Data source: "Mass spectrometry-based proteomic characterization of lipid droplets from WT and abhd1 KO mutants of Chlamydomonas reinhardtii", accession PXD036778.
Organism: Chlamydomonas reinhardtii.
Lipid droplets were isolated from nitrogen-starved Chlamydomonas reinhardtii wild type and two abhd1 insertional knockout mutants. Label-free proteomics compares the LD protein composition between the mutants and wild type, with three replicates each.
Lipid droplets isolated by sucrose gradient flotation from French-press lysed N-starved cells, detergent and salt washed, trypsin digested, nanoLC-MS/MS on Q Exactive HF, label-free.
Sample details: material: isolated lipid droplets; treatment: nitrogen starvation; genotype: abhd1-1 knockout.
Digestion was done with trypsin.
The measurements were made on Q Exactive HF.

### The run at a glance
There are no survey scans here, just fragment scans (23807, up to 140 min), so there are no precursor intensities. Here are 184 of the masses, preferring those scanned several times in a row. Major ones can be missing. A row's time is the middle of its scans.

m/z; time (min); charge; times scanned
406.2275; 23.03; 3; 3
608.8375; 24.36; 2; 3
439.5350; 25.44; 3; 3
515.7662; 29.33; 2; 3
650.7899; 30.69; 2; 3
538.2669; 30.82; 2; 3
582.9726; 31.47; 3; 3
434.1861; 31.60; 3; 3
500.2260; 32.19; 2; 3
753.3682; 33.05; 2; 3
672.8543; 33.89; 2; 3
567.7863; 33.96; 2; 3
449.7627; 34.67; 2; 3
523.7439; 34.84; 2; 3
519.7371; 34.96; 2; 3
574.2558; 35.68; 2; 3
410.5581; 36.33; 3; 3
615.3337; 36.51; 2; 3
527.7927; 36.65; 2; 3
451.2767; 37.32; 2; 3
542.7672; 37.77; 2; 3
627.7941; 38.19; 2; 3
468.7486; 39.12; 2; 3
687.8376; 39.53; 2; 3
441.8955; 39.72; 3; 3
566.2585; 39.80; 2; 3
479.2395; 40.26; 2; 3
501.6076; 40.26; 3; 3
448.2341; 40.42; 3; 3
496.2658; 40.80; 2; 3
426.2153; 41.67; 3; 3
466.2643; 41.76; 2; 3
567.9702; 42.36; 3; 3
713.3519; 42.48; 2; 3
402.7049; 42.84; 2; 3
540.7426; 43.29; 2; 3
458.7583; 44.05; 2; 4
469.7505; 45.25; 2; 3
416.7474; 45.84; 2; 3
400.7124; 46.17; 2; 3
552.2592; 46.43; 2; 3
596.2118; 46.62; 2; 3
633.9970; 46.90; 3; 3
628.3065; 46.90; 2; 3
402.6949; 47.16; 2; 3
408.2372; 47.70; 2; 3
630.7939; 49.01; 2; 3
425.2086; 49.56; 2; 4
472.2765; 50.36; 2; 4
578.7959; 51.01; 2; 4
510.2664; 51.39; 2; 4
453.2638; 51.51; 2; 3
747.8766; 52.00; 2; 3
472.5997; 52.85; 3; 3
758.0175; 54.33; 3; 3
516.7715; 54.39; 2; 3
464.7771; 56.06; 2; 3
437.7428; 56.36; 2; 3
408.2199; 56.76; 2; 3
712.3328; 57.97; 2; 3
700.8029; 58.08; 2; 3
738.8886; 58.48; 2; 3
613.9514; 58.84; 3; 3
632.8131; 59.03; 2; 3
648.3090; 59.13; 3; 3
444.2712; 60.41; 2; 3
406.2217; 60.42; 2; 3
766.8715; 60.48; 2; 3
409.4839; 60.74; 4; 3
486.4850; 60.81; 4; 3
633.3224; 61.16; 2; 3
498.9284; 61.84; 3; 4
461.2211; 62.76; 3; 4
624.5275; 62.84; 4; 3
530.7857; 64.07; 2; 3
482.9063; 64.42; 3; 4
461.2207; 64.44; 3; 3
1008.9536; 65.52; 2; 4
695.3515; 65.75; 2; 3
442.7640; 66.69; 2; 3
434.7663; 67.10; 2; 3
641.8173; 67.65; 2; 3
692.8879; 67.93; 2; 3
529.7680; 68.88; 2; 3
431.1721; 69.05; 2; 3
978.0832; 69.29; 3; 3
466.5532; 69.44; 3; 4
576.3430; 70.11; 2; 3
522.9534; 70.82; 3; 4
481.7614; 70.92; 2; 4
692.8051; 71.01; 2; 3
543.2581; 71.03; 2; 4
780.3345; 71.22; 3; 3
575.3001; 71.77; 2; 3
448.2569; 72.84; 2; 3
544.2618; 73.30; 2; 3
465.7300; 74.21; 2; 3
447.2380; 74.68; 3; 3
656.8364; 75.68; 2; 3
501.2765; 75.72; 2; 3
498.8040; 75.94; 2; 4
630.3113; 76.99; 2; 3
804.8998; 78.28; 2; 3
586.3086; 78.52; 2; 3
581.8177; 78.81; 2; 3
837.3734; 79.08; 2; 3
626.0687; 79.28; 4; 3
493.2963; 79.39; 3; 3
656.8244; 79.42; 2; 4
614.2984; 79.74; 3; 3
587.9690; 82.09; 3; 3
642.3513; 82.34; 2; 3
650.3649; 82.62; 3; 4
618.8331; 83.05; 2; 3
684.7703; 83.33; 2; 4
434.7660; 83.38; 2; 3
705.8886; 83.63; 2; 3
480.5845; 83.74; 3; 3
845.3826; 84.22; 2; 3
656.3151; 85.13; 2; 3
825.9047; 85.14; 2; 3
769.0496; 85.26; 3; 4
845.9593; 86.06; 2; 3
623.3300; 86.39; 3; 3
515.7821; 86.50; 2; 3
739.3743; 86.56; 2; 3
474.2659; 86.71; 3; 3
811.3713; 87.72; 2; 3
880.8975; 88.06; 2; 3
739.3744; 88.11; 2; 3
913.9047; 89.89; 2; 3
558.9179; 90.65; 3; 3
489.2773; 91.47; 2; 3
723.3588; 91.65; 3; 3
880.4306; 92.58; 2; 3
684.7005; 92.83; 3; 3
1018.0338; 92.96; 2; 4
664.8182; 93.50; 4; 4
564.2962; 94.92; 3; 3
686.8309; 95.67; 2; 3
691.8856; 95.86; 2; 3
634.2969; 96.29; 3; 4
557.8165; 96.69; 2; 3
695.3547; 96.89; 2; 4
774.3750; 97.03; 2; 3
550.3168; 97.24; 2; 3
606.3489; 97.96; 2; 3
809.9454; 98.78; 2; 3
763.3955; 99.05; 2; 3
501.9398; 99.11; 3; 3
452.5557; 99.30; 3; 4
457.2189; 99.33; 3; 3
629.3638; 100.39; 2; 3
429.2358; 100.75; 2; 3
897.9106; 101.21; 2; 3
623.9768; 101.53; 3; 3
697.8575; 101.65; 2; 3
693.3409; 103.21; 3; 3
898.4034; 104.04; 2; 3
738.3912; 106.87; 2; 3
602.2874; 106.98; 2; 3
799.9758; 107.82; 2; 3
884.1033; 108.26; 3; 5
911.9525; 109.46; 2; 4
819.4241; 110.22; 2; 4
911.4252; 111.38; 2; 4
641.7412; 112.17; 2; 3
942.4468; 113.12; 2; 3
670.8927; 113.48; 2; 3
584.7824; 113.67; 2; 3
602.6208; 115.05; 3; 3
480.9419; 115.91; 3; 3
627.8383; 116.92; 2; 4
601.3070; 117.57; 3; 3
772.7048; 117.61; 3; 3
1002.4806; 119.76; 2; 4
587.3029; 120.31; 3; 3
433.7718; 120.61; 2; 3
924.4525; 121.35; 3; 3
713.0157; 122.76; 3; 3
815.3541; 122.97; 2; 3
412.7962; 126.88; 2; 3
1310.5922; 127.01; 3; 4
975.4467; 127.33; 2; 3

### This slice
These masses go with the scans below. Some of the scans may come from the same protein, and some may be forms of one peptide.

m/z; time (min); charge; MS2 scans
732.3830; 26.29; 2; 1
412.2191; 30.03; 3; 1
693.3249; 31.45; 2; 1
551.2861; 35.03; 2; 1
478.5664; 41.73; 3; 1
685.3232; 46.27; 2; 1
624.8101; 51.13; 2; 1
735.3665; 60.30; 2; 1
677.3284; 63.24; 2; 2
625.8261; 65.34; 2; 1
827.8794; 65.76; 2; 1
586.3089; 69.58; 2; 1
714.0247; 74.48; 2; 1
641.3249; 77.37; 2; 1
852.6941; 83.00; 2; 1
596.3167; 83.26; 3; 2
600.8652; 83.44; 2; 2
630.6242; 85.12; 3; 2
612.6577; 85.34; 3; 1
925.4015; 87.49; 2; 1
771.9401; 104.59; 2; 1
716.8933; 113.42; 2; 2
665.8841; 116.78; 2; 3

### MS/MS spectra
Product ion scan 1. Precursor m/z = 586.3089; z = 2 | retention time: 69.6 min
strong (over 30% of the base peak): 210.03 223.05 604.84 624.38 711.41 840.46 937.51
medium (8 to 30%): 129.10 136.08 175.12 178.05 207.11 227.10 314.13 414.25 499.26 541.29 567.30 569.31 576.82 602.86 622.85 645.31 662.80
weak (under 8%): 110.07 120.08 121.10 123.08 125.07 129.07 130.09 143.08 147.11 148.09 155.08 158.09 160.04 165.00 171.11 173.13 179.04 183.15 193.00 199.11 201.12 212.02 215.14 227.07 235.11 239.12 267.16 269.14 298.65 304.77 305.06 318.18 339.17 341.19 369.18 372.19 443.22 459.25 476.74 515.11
Putative peptide: SFPESPIPAAR
Confidence: 0.99
Protein: Patatin (CHLRE_06g262400v5, A0A2K3DMS3)
What each peak is:
- 120.08: F immonium
- 158.09: y1-17
- 175.12: y1
- 207.11: a2
- 235.11: b2
- 314.13: int(PES)
- 414.25: y4
- 624.38: y6
- 711.41: y7
- 840.46: y8
- 937.51: y9

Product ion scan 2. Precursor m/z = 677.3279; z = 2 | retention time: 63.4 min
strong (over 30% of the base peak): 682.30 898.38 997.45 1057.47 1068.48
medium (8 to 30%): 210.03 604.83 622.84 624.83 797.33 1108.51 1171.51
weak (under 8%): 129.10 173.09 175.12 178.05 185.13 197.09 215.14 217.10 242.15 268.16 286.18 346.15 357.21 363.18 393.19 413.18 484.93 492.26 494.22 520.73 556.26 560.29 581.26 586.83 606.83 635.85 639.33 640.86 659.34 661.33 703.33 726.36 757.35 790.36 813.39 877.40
Putative peptide: ATIAVTDTSMGMR
Confidence: 0.99
Protein: Chitin-binding type-2 domain-containing protein (CHLRE_08g363100v5, A0A2K3DGN6)
What each peak is:
- 173.09: b2
- 175.12: y1
- 185.13: int(IA)
- 215.14: int(TI)
- 268.16: b3-18
- 286.18: b3
- 346.15: y3-17
- 357.21: b4
- 363.18: y3
- 494.22: y4
- 581.26: y5
- 682.30: y6
- 797.33: y7
- 898.38: y8
- 997.45: y9
- 1068.48: y10

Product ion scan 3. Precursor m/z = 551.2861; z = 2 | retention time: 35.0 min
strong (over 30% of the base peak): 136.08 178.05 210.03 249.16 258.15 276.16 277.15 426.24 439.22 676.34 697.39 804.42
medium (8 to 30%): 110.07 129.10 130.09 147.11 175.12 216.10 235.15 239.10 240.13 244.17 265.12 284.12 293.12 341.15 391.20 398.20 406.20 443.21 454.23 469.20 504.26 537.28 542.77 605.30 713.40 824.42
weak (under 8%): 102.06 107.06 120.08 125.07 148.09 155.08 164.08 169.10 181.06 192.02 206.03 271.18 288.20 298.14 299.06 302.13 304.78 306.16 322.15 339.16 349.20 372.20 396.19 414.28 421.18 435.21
Putative peptide: no confident match

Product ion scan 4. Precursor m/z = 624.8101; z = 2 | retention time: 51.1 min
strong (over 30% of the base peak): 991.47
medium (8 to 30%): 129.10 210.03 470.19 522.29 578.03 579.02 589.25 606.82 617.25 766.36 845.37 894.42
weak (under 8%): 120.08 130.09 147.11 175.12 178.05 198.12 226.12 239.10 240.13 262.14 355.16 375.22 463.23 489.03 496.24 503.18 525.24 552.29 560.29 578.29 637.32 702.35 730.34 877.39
Putative peptide: (+42.01)-SKPQEDFLDK
Confidence: 0.99
Protein: Peroxisomal biogenesis factor 11 (CHLRE_12g540500v5, A0A2K3D6X8)
What each peak is:
- 120.08: F immonium
- 129.10: y1-18
- 130.09: y1-17
- 147.11: y1
- 198.12: int(PQ-28)
- 226.12: int(PQ)
- 240.13: b2-18
- 262.14: y2
- 355.16: b6-18^2+
- 375.22: y3
- 470.19: int(PQED)
- 496.24: y8^2+
- 522.29: y4
- 560.29: y9^2+
- 617.25: int(PQEDF)
- 637.32: y5
- 730.34: int(PQEDFL)
- 766.36: y6
- 877.39: y7-17
- 894.42: y7
- 991.47: y8

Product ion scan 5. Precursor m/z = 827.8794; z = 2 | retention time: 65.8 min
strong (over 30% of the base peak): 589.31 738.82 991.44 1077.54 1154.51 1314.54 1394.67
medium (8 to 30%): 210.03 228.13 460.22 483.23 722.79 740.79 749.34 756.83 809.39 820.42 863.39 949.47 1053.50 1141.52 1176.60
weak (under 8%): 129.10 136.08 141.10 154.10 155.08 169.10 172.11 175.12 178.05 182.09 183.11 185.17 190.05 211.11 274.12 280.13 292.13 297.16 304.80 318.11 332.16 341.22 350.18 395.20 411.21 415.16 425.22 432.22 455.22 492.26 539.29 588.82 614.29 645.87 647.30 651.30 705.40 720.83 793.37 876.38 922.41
Putative peptide: LNIC(+57.02)YQNC(+57.02)PPGYR
Confidence: 0.99
Protein: Chitin-binding type-2 domain-containing protein (CHLRE_08g363100v5, A0A2K3DGN6)
What each peak is:
- 136.08: Y immonium
- 155.08: int(PG)
- 175.12: y1
- 211.11: b2-17
- 228.13: b2
- 274.12: int(IC(+57.02))
- 292.13: int(YQ)
- 341.22: b3
- 395.20: y3
- 483.23: b4-18
- 492.26: y4
- 589.31: y5
- 647.30: b5-17
- 749.34: y6
- 863.39: y7
- 991.44: y8
- 1154.51: y9
- 1314.54: y10

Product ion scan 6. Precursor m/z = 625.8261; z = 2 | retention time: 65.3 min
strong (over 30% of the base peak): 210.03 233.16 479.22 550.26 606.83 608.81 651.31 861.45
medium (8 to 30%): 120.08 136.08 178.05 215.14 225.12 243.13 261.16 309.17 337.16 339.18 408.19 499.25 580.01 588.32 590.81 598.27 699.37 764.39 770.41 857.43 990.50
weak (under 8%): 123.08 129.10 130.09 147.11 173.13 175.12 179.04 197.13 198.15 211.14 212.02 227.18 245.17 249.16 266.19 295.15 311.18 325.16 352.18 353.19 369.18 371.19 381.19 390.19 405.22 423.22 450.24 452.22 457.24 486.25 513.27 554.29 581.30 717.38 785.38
Putative peptide: FIEPITAAC(+57.02)TK
Confidence: 0.99
Protein: Chitin-binding type-2 domain-containing protein (CHLRE_08g363100v5, A0A2K3DGN6)
What each peak is:
- 120.08: F immonium
- 129.10: y1-18
- 130.09: y1-17
- 147.11: y1
- 233.16: a2
- 261.16: b2
- 408.19: y3
- 479.22: y4
- 550.26: y5
- 651.31: y6
- 764.39: y7
- 861.45: y8
- 990.50: y9

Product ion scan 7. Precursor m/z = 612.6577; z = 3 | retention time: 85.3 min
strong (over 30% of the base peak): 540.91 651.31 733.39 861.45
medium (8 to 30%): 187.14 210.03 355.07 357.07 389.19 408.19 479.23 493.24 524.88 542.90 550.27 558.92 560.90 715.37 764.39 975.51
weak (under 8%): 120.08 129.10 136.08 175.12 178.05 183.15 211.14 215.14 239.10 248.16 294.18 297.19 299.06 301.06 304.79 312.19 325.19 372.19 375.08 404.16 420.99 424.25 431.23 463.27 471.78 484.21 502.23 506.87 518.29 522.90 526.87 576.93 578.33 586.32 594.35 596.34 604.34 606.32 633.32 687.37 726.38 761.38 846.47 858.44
Relative to scan 6, the neutral mass is about 585.31 Da heavier. Recurring here: that scan's y3, y4, y5, y6, y7 and y8. Moved by the same mass: that scan's b2 to 846.47 (b7 here).
Putative peptide: TLQDKFIEPITAAC(+57.02)TK
Confidence: 0.99
Protein: Chitin-binding type-2 domain-containing protein (CHLRE_08g363100v5, A0A2K3DGN6)
What each peak is:
- 120.08: F immonium
- 129.10: y1-18
- 183.15: int(PI-28)
- 187.14: a2
- 211.14: int(PI)
- 215.14: b2
- 248.16: y2
- 294.18: int(PIT-18)
- 312.19: int(PIT)
- 325.19: b3-18
- 372.19: int(QDK)
- 404.16: int(TAAC(+57.02))
- 408.19: y3
- 431.23: y8^2+
- 479.23: y4
- 518.29: int(KFIE)
- 550.27: y5
- 586.32: b5
- 651.31: y6
- 715.37: b6-18
- 733.39: b6
- 764.39: y7
- 846.47: b7
- 861.45: y8
- 975.51: b8

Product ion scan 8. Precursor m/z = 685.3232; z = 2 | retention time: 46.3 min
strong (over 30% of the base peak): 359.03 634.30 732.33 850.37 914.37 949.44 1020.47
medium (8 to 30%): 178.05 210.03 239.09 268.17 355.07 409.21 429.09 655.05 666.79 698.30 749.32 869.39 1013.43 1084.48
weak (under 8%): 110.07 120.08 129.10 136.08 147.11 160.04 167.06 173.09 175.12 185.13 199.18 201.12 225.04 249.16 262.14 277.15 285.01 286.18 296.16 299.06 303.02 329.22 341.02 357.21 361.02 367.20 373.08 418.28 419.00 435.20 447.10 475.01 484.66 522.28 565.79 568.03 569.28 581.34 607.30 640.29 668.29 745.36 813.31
Against scan 2, the neutral mass is about 15.99 Da heavier. The peaks in common include scan 2's b2, b3, b4 and y1. Moved by the same mass: scan 2's y6 to 698.30, y8 to 914.37, y10 to 1084.48.
Putative peptide: ATIAVTDTSM(+15.99)GMR
Confidence: 0.60
Alternative assignments: ATIAVTDTSMGM(+15.99)R [0.40]
The fragments leave the site open.
Protein: Chitin-binding type-2 domain-containing protein (CHLRE_08g363100v5, A0A2K3DGN6)
What each peak is (first sequence):
- 173.09: b2
- 175.12: y1
- 268.17: b3-18
- 286.18: b3
- 329.22: a4
- 357.21: b4
- 634.30: y6-64
- 698.30: y6
- 749.32: y7-64
- 850.37: y8-64
- 914.37: y8
- 949.44: y9-64
- 1020.47: y10-64
- 1084.48: y10

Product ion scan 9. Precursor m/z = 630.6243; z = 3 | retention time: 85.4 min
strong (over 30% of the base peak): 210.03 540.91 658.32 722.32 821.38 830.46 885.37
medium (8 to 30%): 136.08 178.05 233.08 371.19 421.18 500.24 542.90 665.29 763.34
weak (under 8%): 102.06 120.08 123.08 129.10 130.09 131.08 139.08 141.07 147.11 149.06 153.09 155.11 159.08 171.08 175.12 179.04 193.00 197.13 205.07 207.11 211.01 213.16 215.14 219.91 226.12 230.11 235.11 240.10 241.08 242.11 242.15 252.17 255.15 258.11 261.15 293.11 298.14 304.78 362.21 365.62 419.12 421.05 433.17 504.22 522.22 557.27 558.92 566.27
Putative peptide: GTAYELQEIYGM(+15.99)EQNK
Confidence: 0.99
Protein: RING-type E3 ubiquitin transferase (CHLRE_03g173900v5, A8IE95)
What each peak is:
- 102.06: E immonium
- 129.10: y1-18
- 130.09: y1-17
- 131.08: y2^2+
- 136.08: Y immonium
- 141.07: b2-18
- 147.11: y1
- 159.08: b2
- 230.11: b3
- 261.15: y2
- 371.19: int(ELQ)
- 500.24: y4-18
- 504.22: b5-18
- 522.22: b5
- 658.32: y6-64
- 665.29: y5
- 722.32: y6
- 821.38: y7-64
- 885.37: y7

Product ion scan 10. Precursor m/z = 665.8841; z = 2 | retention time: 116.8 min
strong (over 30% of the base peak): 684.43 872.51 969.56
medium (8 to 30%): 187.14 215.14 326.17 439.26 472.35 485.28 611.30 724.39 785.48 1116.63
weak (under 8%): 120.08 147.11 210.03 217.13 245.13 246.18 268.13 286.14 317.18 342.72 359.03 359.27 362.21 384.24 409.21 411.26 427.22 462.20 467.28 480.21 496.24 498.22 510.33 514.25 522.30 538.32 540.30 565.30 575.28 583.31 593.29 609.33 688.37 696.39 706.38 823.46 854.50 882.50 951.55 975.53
Putative peptide: TLFPSTPDLIVK
Confidence: 0.99
Protein: Chitin-binding type-2 domain-containing protein (CHLRE_08g363100v5, A0A2K3DGN6)
What each peak is:
- 120.08: F immonium
- 147.11: y1
- 187.14: a2
- 215.14: b2
- 217.13: int(FP-28)
- 245.13: int(FP)
- 246.18: y2
- 268.13: int(PST-18)
- 286.14: int(PST)
- 326.17: int(PDL)
- 342.72: y6^2+
- 359.27: y3
- 362.21: b3
- 384.24: y7-18^2+
- 427.22: int(TPDL)
- 439.26: int(PDLI)
- 472.35: y4
- 485.28: y9^2+
- 498.22: int(PSTPD)
- 538.32: int(PDLIV)
- 611.30: int(PSTPDL)
- 684.43: y6
- 785.48: y7
- 854.50: y8-18
- 872.51: y8
- 951.55: y9-18
- 969.56: y9
- 1116.63: y10

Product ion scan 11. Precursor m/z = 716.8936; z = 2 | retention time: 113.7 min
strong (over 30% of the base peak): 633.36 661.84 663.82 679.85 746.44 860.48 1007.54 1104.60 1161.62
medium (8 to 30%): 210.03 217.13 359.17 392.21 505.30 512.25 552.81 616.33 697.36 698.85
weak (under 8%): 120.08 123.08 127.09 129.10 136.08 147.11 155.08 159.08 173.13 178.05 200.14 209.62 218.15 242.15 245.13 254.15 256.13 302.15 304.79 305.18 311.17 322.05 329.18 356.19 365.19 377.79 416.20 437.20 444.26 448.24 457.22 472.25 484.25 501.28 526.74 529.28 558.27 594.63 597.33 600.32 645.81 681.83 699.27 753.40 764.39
Putative peptide: ASLGPFNIQISSAK
Confidence: 0.99
Protein: Chitin-binding type-2 domain-containing protein (CHLRE_08g363100v5, A0A2K3DGN6)
What each peak is:
- 120.08: F immonium
- 127.09: int(GP-28)
- 129.10: y1-18
- 147.11: y1
- 155.08: int(GP)
- 159.08: b2
- 200.14: y2-18
- 217.13: int(PF-28)
- 218.15: y2
- 242.15: int(IQ)
- 245.13: int(PF)
- 254.15: b3-18
- 302.15: int(GPF)
- 305.18: y3
- 311.17: b4-18
- 329.18: b4
- 356.19: int(NIQ)
- 359.17: int(PFN)
- 392.21: y4
- 416.20: int(GPFN)
- 472.25: int(PFNI)
- 505.30: y5
- 552.81: y10^2+
- 600.32: int(PFNIQ)
- 616.33: y6-17
- 633.36: y6
- 746.44: y7
- 860.48: y8
- 1007.54: y9
- 1104.60: y10
- 1161.62: y11

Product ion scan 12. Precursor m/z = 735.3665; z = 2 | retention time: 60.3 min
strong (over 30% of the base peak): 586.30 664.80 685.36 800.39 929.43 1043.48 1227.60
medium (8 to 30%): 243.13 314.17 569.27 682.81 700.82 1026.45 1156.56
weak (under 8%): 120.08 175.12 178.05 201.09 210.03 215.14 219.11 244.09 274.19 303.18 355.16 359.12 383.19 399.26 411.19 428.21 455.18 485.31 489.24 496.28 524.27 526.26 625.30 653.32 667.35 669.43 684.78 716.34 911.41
Putative peptide: LEALNEDVPGEAGR
Confidence: 0.99
Protein: RING-type E3 ubiquitin transferase (CHLRE_03g173900v5, A8IE95)
What each peak is:
- 175.12: y1
- 201.09: int(EA)
- 215.14: a2
- 243.13: b2
- 244.09: int(NE)
- 303.18: y3
- 314.17: b3
- 355.16: int(PGEA)
- 359.12: int(NED)
- 383.19: int(VPGE)
- 489.24: y5
- 524.27: b5-17
- 569.27: y6-17
- 586.30: y6
- 653.32: b6-17
- 667.35: y7-18
- 685.36: y7
- 800.39: y8
- 929.43: y9
- 1026.45: y10-17
- 1043.48: y10
- 1156.56: y11
- 1227.60: y12

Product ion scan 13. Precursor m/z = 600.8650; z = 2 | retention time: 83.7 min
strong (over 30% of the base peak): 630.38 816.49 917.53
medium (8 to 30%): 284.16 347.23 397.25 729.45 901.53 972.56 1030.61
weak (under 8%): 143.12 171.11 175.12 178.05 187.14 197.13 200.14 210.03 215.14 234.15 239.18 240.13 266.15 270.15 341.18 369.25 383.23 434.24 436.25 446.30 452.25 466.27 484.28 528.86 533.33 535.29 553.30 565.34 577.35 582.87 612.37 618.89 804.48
Putative peptide: AVITSVPSVLSK
Confidence: 0.99
Protein: Chitin-binding type-2 domain-containing protein (CHLRE_08g363100v5, A0A2K3DGN6)
What each peak is:
- 143.12: a2
- 171.11: b2
- 187.14: int(IT-28)
- 197.13: int(VP)
- 215.14: int(IT)
- 234.15: y2
- 266.15: int(SVP-18)
- 284.16: int(SVP)
- 347.23: y3
- 383.23: int(VPSV)
- 397.25: int(PSVL)
- 446.30: y4
- 484.28: int(PSVLS)
- 533.33: y5
- 612.37: y6-18
- 630.38: y6
- 729.45: y7
- 816.49: y8
- 917.53: y9
- 1030.61: y10

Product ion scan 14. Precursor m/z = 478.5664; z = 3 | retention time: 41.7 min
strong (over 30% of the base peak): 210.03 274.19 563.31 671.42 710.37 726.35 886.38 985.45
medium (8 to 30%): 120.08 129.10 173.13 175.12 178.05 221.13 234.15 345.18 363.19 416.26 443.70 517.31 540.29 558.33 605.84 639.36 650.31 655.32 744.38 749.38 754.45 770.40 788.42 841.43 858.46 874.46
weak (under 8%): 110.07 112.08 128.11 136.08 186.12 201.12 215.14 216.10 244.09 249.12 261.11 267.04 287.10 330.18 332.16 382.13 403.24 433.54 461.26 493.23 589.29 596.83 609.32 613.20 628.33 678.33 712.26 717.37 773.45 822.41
Putative peptide: VTTFVC(+57.02)AHEDVR
Confidence: 0.99
Protein: RING-type E3 ubiquitin transferase (CHLRE_03g173900v5, A8IE95)
What each peak is:
- 110.07: H immonium
- 120.08: F immonium
- 173.13: a2
- 175.12: y1
- 201.12: b2
- 274.19: y2
- 443.70: y7^2+
- 493.23: y8^2+
- 655.32: y5
- 726.35: y6
- 886.38: y7
- 985.45: y8

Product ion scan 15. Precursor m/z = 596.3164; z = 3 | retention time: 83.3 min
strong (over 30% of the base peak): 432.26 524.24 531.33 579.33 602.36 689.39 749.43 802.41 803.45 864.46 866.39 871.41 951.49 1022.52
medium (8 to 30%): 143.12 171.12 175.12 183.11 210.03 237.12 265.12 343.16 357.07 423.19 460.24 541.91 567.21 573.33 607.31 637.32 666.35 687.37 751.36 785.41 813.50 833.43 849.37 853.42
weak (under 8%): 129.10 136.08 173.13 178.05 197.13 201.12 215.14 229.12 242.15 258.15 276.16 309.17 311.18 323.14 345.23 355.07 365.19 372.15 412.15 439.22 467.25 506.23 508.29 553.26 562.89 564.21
Putative peptide: TYIKDSYLNSAVSAVR
Confidence: 0.99
Protein: Chitin-binding type-2 domain-containing protein (CHLRE_08g363100v5, A0A2K3DGN6)
What each peak is:
- 136.08: Y immonium
- 175.12: y1
- 237.12: a2
- 258.15: int(SAV)
- 265.12: b2
- 345.23: y3
- 432.26: y4
- 531.33: y5
- 602.36: y6
- 689.39: y7
- 803.45: y8
- 853.42: b7-18
- 871.41: b7

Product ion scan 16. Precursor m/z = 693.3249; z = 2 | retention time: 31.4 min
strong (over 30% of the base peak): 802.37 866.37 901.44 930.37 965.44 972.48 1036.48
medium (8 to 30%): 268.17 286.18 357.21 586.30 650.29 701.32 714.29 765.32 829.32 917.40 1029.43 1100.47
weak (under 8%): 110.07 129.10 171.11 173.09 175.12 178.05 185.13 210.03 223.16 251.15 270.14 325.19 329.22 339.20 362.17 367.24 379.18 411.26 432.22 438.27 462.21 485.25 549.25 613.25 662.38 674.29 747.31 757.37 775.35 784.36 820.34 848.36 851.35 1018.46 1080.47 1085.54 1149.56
Relative to scan 2, this peptide measures about 31.99 Da heavier. The peaks in common include that scan's b2, b3, b4 and y1. Moved by the same mass: that scan's y5 to 613.25, y6 to 714.29, y7 to 829.32, y8 to 930.37, y9 to 1029.43.
Putative peptide: ATIAVTDTSM(+15.99)GM(+15.99)R
Confidence: 0.99
Protein: Chitin-binding type-2 domain-containing protein (CHLRE_08g363100v5, A0A2K3DGN6)
What each peak is:
- 173.09: b2
- 175.12: y1
- 268.17: b3-18
- 286.18: b3
- 329.22: a4
- 339.20: b4-18
- 357.21: b4
- 379.18: y3
- 438.27: b5-18
- 462.21: y4-64
- 549.25: y5-64
- 613.25: y5
- 650.29: y6-64
- 714.29: y6
- 765.32: y7-64
- 829.32: y7
- 866.37: y8-64
- 930.37: y8
- 965.44: y9-64
- 1029.43: y9
- 1036.48: y10-64
- 1100.47: y10
- 1149.56: y11-64

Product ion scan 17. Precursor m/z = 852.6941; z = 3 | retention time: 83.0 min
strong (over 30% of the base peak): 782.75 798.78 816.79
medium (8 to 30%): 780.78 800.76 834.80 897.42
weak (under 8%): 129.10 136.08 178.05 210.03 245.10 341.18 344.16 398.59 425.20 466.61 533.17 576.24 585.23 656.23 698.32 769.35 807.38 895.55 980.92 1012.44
Putative peptide: DAYPM(+15.99)VC(+57.02)APDKDYDGAALC(+57.02)YDK at M+2
Confidence: 0.90
Protein: Chitin-binding type-2 domain-containing protein (CHLRE_08g363100v5, A0A2K3DGN6)
What each peak is:
- 129.10: y1-18
- 136.08: Y immonium
- 425.20: y3
- 585.23: y4
- 698.32: y5
- 769.35: y6
- 897.42: y8
- 980.92: y17^2+
- 1012.44: y9

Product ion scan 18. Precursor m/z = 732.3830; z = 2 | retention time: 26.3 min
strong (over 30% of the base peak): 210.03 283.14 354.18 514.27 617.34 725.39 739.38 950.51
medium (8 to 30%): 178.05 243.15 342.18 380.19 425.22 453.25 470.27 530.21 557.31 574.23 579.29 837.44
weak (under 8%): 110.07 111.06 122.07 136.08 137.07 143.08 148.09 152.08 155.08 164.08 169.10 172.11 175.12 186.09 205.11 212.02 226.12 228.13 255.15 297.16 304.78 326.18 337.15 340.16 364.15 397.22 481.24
Putative peptide: INNKSPAPGAPGQAAA
Confidence: 0.90
Protein: RING-type E3 ubiquitin transferase (CHLRE_03g173900v5, A8IE95)
What each peak is:
- 143.08: y2-18
- 155.08: int(PG)
- 169.10: int(PA)
- 186.09: int(GQ)
- 226.12: int(APG)
- 228.13: b2
- 243.15: int(NK)
- 283.14: int(PGQ)
- 297.16: int(APGA)
- 342.18: b3
- 354.18: int(APGQ)
- 380.19: int(PGAPG)
- 425.22: int(PGQAA)
- 453.25: b4-17
- 470.27: b4
- 514.27: y6
- 557.31: b5
- 739.38: y9
- 950.51: b10

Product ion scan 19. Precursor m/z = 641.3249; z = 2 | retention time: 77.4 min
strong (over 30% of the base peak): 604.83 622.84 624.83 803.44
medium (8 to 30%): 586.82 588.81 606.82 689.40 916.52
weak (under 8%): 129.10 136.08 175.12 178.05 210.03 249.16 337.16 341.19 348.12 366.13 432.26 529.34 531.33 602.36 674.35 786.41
Compared with scan 15, the neutral mass is about 505.29 Da lighter. Shared peaks include that scan's y1, y4, y5, y6, y7 and y8. Shifted by that mass: that scan's b7 to 366.13 (b3 here).
Putative peptide: DSYLNSAVSAVR
Confidence: 0.99
Protein: Chitin-binding type-2 domain-containing protein (CHLRE_08g363100v5, A0A2K3DGN6)
What each peak is:
- 136.08: Y immonium
- 175.12: y1
- 348.12: b3-18
- 366.13: b3
- 432.26: y4
- 531.33: y5
- 602.36: y6
- 689.40: y7
- 786.41: y8-17
- 803.44: y8
- 916.52: y9

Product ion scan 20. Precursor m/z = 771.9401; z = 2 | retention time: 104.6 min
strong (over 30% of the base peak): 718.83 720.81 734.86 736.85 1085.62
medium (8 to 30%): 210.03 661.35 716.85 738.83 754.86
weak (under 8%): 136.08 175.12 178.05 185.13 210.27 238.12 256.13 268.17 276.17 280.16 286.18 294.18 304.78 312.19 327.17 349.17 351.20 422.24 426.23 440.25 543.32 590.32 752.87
Putative peptide: LATTAPLTIAGAISDK
Confidence: 0.90
Protein: Chitin-binding type-2 domain-containing protein (CHLRE_08g363100v5, A0A2K3DGN6)
What each peak is:
- 185.13: b2
- 268.17: b3-18
- 286.18: b3
- 294.18: int(PLT-18)
- 312.19: int(PLT)
- 349.17: y3
- 440.25: b5-18
- 543.32: y11^2+
- 590.32: y6
- 661.35: y7
- 1085.62: y11

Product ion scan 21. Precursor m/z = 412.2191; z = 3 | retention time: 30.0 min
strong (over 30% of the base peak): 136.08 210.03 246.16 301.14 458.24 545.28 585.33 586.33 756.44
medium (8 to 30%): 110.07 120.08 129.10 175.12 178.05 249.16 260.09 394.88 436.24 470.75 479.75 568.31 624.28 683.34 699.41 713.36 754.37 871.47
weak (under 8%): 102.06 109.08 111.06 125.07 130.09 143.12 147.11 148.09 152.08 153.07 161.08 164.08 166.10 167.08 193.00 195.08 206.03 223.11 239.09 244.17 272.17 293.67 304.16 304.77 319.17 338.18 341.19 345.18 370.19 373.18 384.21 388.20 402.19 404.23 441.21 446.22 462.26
Putative peptide: IYSDGIKPDAR
Confidence: 0.99
Protein: Acyltransferase (CHLRE_06g299050v5, A8INZ7)
What each peak is:
- 136.08: Y immonium
- 175.12: y1
- 246.16: y2
- 249.16: a2
- 260.09: int(SDG)
- 293.67: y5^2+
- 341.19: int(KPD)
- 436.24: y8^2+
- 441.21: y4-17
- 458.24: y4
- 470.75: y9-18^2+
- 479.75: y9^2+
- 568.31: y5-18
- 586.33: y5
- 699.41: y6
- 756.44: y7
- 871.47: y8

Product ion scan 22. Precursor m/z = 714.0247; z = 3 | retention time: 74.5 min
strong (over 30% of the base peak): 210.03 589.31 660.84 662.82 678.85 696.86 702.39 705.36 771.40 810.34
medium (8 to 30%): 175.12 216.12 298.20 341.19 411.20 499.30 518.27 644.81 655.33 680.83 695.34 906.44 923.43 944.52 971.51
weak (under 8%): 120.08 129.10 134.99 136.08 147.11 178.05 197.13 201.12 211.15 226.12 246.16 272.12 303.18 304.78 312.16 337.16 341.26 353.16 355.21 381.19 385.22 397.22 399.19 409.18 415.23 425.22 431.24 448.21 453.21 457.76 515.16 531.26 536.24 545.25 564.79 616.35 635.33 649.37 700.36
Putative peptide: LSHDEGGNITTAELLASQQR
Confidence: 0.99
Protein: Patatin (CHLRE_06g262400v5, A0A2K3DMS3)
What each peak is:
- 175.12: y1
- 201.12: b2
- 216.12: y3^2+
- 303.18: y2
- 425.22: a4
- 431.24: y3
- 453.21: b4
- 518.27: y4
- 589.31: y5
- 702.39: y6
- 771.40: y15-17^2+
- 810.34: b8
- 923.43: b9
- 944.52: y8

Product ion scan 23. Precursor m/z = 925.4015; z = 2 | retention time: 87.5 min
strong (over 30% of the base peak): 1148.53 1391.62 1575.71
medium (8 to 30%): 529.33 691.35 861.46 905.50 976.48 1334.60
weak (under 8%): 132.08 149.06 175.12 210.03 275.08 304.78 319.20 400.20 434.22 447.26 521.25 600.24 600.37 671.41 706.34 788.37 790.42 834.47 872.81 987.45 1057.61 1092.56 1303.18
Putative peptide: NC(+57.02)PSGWGDDAVGLSC(+57.02)VR
Confidence: 0.99
Protein: Chitin-binding type-2 domain-containing protein (CHLRE_08g363100v5, A0A2K3DGN6)
What each peak is:
- 175.12: y1
- 275.08: b2
- 434.22: y3
- 521.25: y4
- 600.24: int(PSGWGD)
- 691.35: y6
- 788.37: y15^2+
- 790.42: y7
- 861.46: y8
- 976.48: y9
- 1148.53: y11
- 1334.60: y12
- 1391.62: y13
- 1575.71: y15

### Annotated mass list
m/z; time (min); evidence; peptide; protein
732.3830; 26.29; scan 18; INNKSPAPGAPGQAAA; RING-type E3 ubiquitin transferase (A8IE95)
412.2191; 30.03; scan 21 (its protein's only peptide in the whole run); IYSDGIKPDAR; Acyltransferase (A8INZ7) (rests on one peptide)
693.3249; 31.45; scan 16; ATIAVTDTSM(+15.99)GM(+15.99)R; Chitin-binding type-2 domain-containing protein (A0A2K3DGN6)
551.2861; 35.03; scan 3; unknown; -
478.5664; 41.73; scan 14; VTTFVC(+57.02)AHEDVR; RING-type E3 ubiquitin transferase (A8IE95)
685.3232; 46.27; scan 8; ATIAVTDTSM(+15.99)GMR (site uncertain); Chitin-binding type-2 domain-containing protein (A0A2K3DGN6)
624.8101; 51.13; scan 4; (+42.01)-SKPQEDFLDK; Peroxisomal biogenesis factor 11 (A0A2K3D6X8)
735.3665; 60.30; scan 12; LEALNEDVPGEAGR; RING-type E3 ubiquitin transferase (A8IE95)
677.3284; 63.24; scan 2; ATIAVTDTSMGMR; Chitin-binding type-2 domain-containing protein (A0A2K3DGN6)
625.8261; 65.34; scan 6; FIEPITAAC(+57.02)TK; Chitin-binding type-2 domain-containing protein (A0A2K3DGN6)
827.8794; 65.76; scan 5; LNIC(+57.02)YQNC(+57.02)PPGYR; Chitin-binding type-2 domain-containing protein (A0A2K3DGN6)
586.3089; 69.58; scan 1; SFPESPIPAAR; Patatin (A0A2K3DMS3)
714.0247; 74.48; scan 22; LSHDEGGNITTAELLASQQR; Patatin (A0A2K3DMS3)
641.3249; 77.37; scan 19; DSYLNSAVSAVR; Chitin-binding type-2 domain-containing protein (A0A2K3DGN6)
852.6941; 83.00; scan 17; DAYPM(+15.99)VC(+57.02)APDKDYDGAALC(+57.02)YDK at M+2; Chitin-binding type-2 domain-containing protein (A0A2K3DGN6)
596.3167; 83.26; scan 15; TYIKDSYLNSAVSAVR; Chitin-binding type-2 domain-containing protein (A0A2K3DGN6)
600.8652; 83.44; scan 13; AVITSVPSVLSK; Chitin-binding type-2 domain-containing protein (A0A2K3DGN6)
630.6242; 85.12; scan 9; GTAYELQEIYGM(+15.99)EQNK; RING-type E3 ubiquitin transferase (A8IE95)
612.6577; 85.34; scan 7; TLQDKFIEPITAAC(+57.02)TK; Chitin-binding type-2 domain-containing protein (A0A2K3DGN6)
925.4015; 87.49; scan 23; NC(+57.02)PSGWGDDAVGLSC(+57.02)VR; Chitin-binding type-2 domain-containing protein (A0A2K3DGN6)
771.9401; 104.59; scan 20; LATTAPLTIAGAISDK; Chitin-binding type-2 domain-containing protein (A0A2K3DGN6)
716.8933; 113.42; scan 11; ASLGPFNIQISSAK; Chitin-binding type-2 domain-containing protein (A0A2K3DGN6)
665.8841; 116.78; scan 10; TLFPSTPDLIVK; Chitin-binding type-2 domain-containing protein (A0A2K3DGN6)

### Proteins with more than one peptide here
- Scans 1 and 22: 2 peptides of Patatin (CHLRE_06g262400v5, A0A2K3DMS3). These scans cover residues 56-75 and 706-716 of its 2002 residues.
- Scans 2, 5, 6, 7, 8, 10, 11, 13, 15, 16, 17, 19, 20 and 23: 12 peptides of Chitin-binding type-2 domain-containing protein (CHLRE_08g363100v5, A0A2K3DGN6). These scans cover residues 69-80, 149-177, 661-672, 903-916, 1049-1064, 1104-1116, 1162-1178, 1283-1298 and 1308-1329 of its 1838 residues.
- Scans 9, 12, 14 and 18: 4 peptides of RING-type E3 ubiquitin transferase (CHLRE_03g173900v5, A8IE95). These scans cover residues 143-154, 214-227, 272-287 and 353-368 of its 368 residues.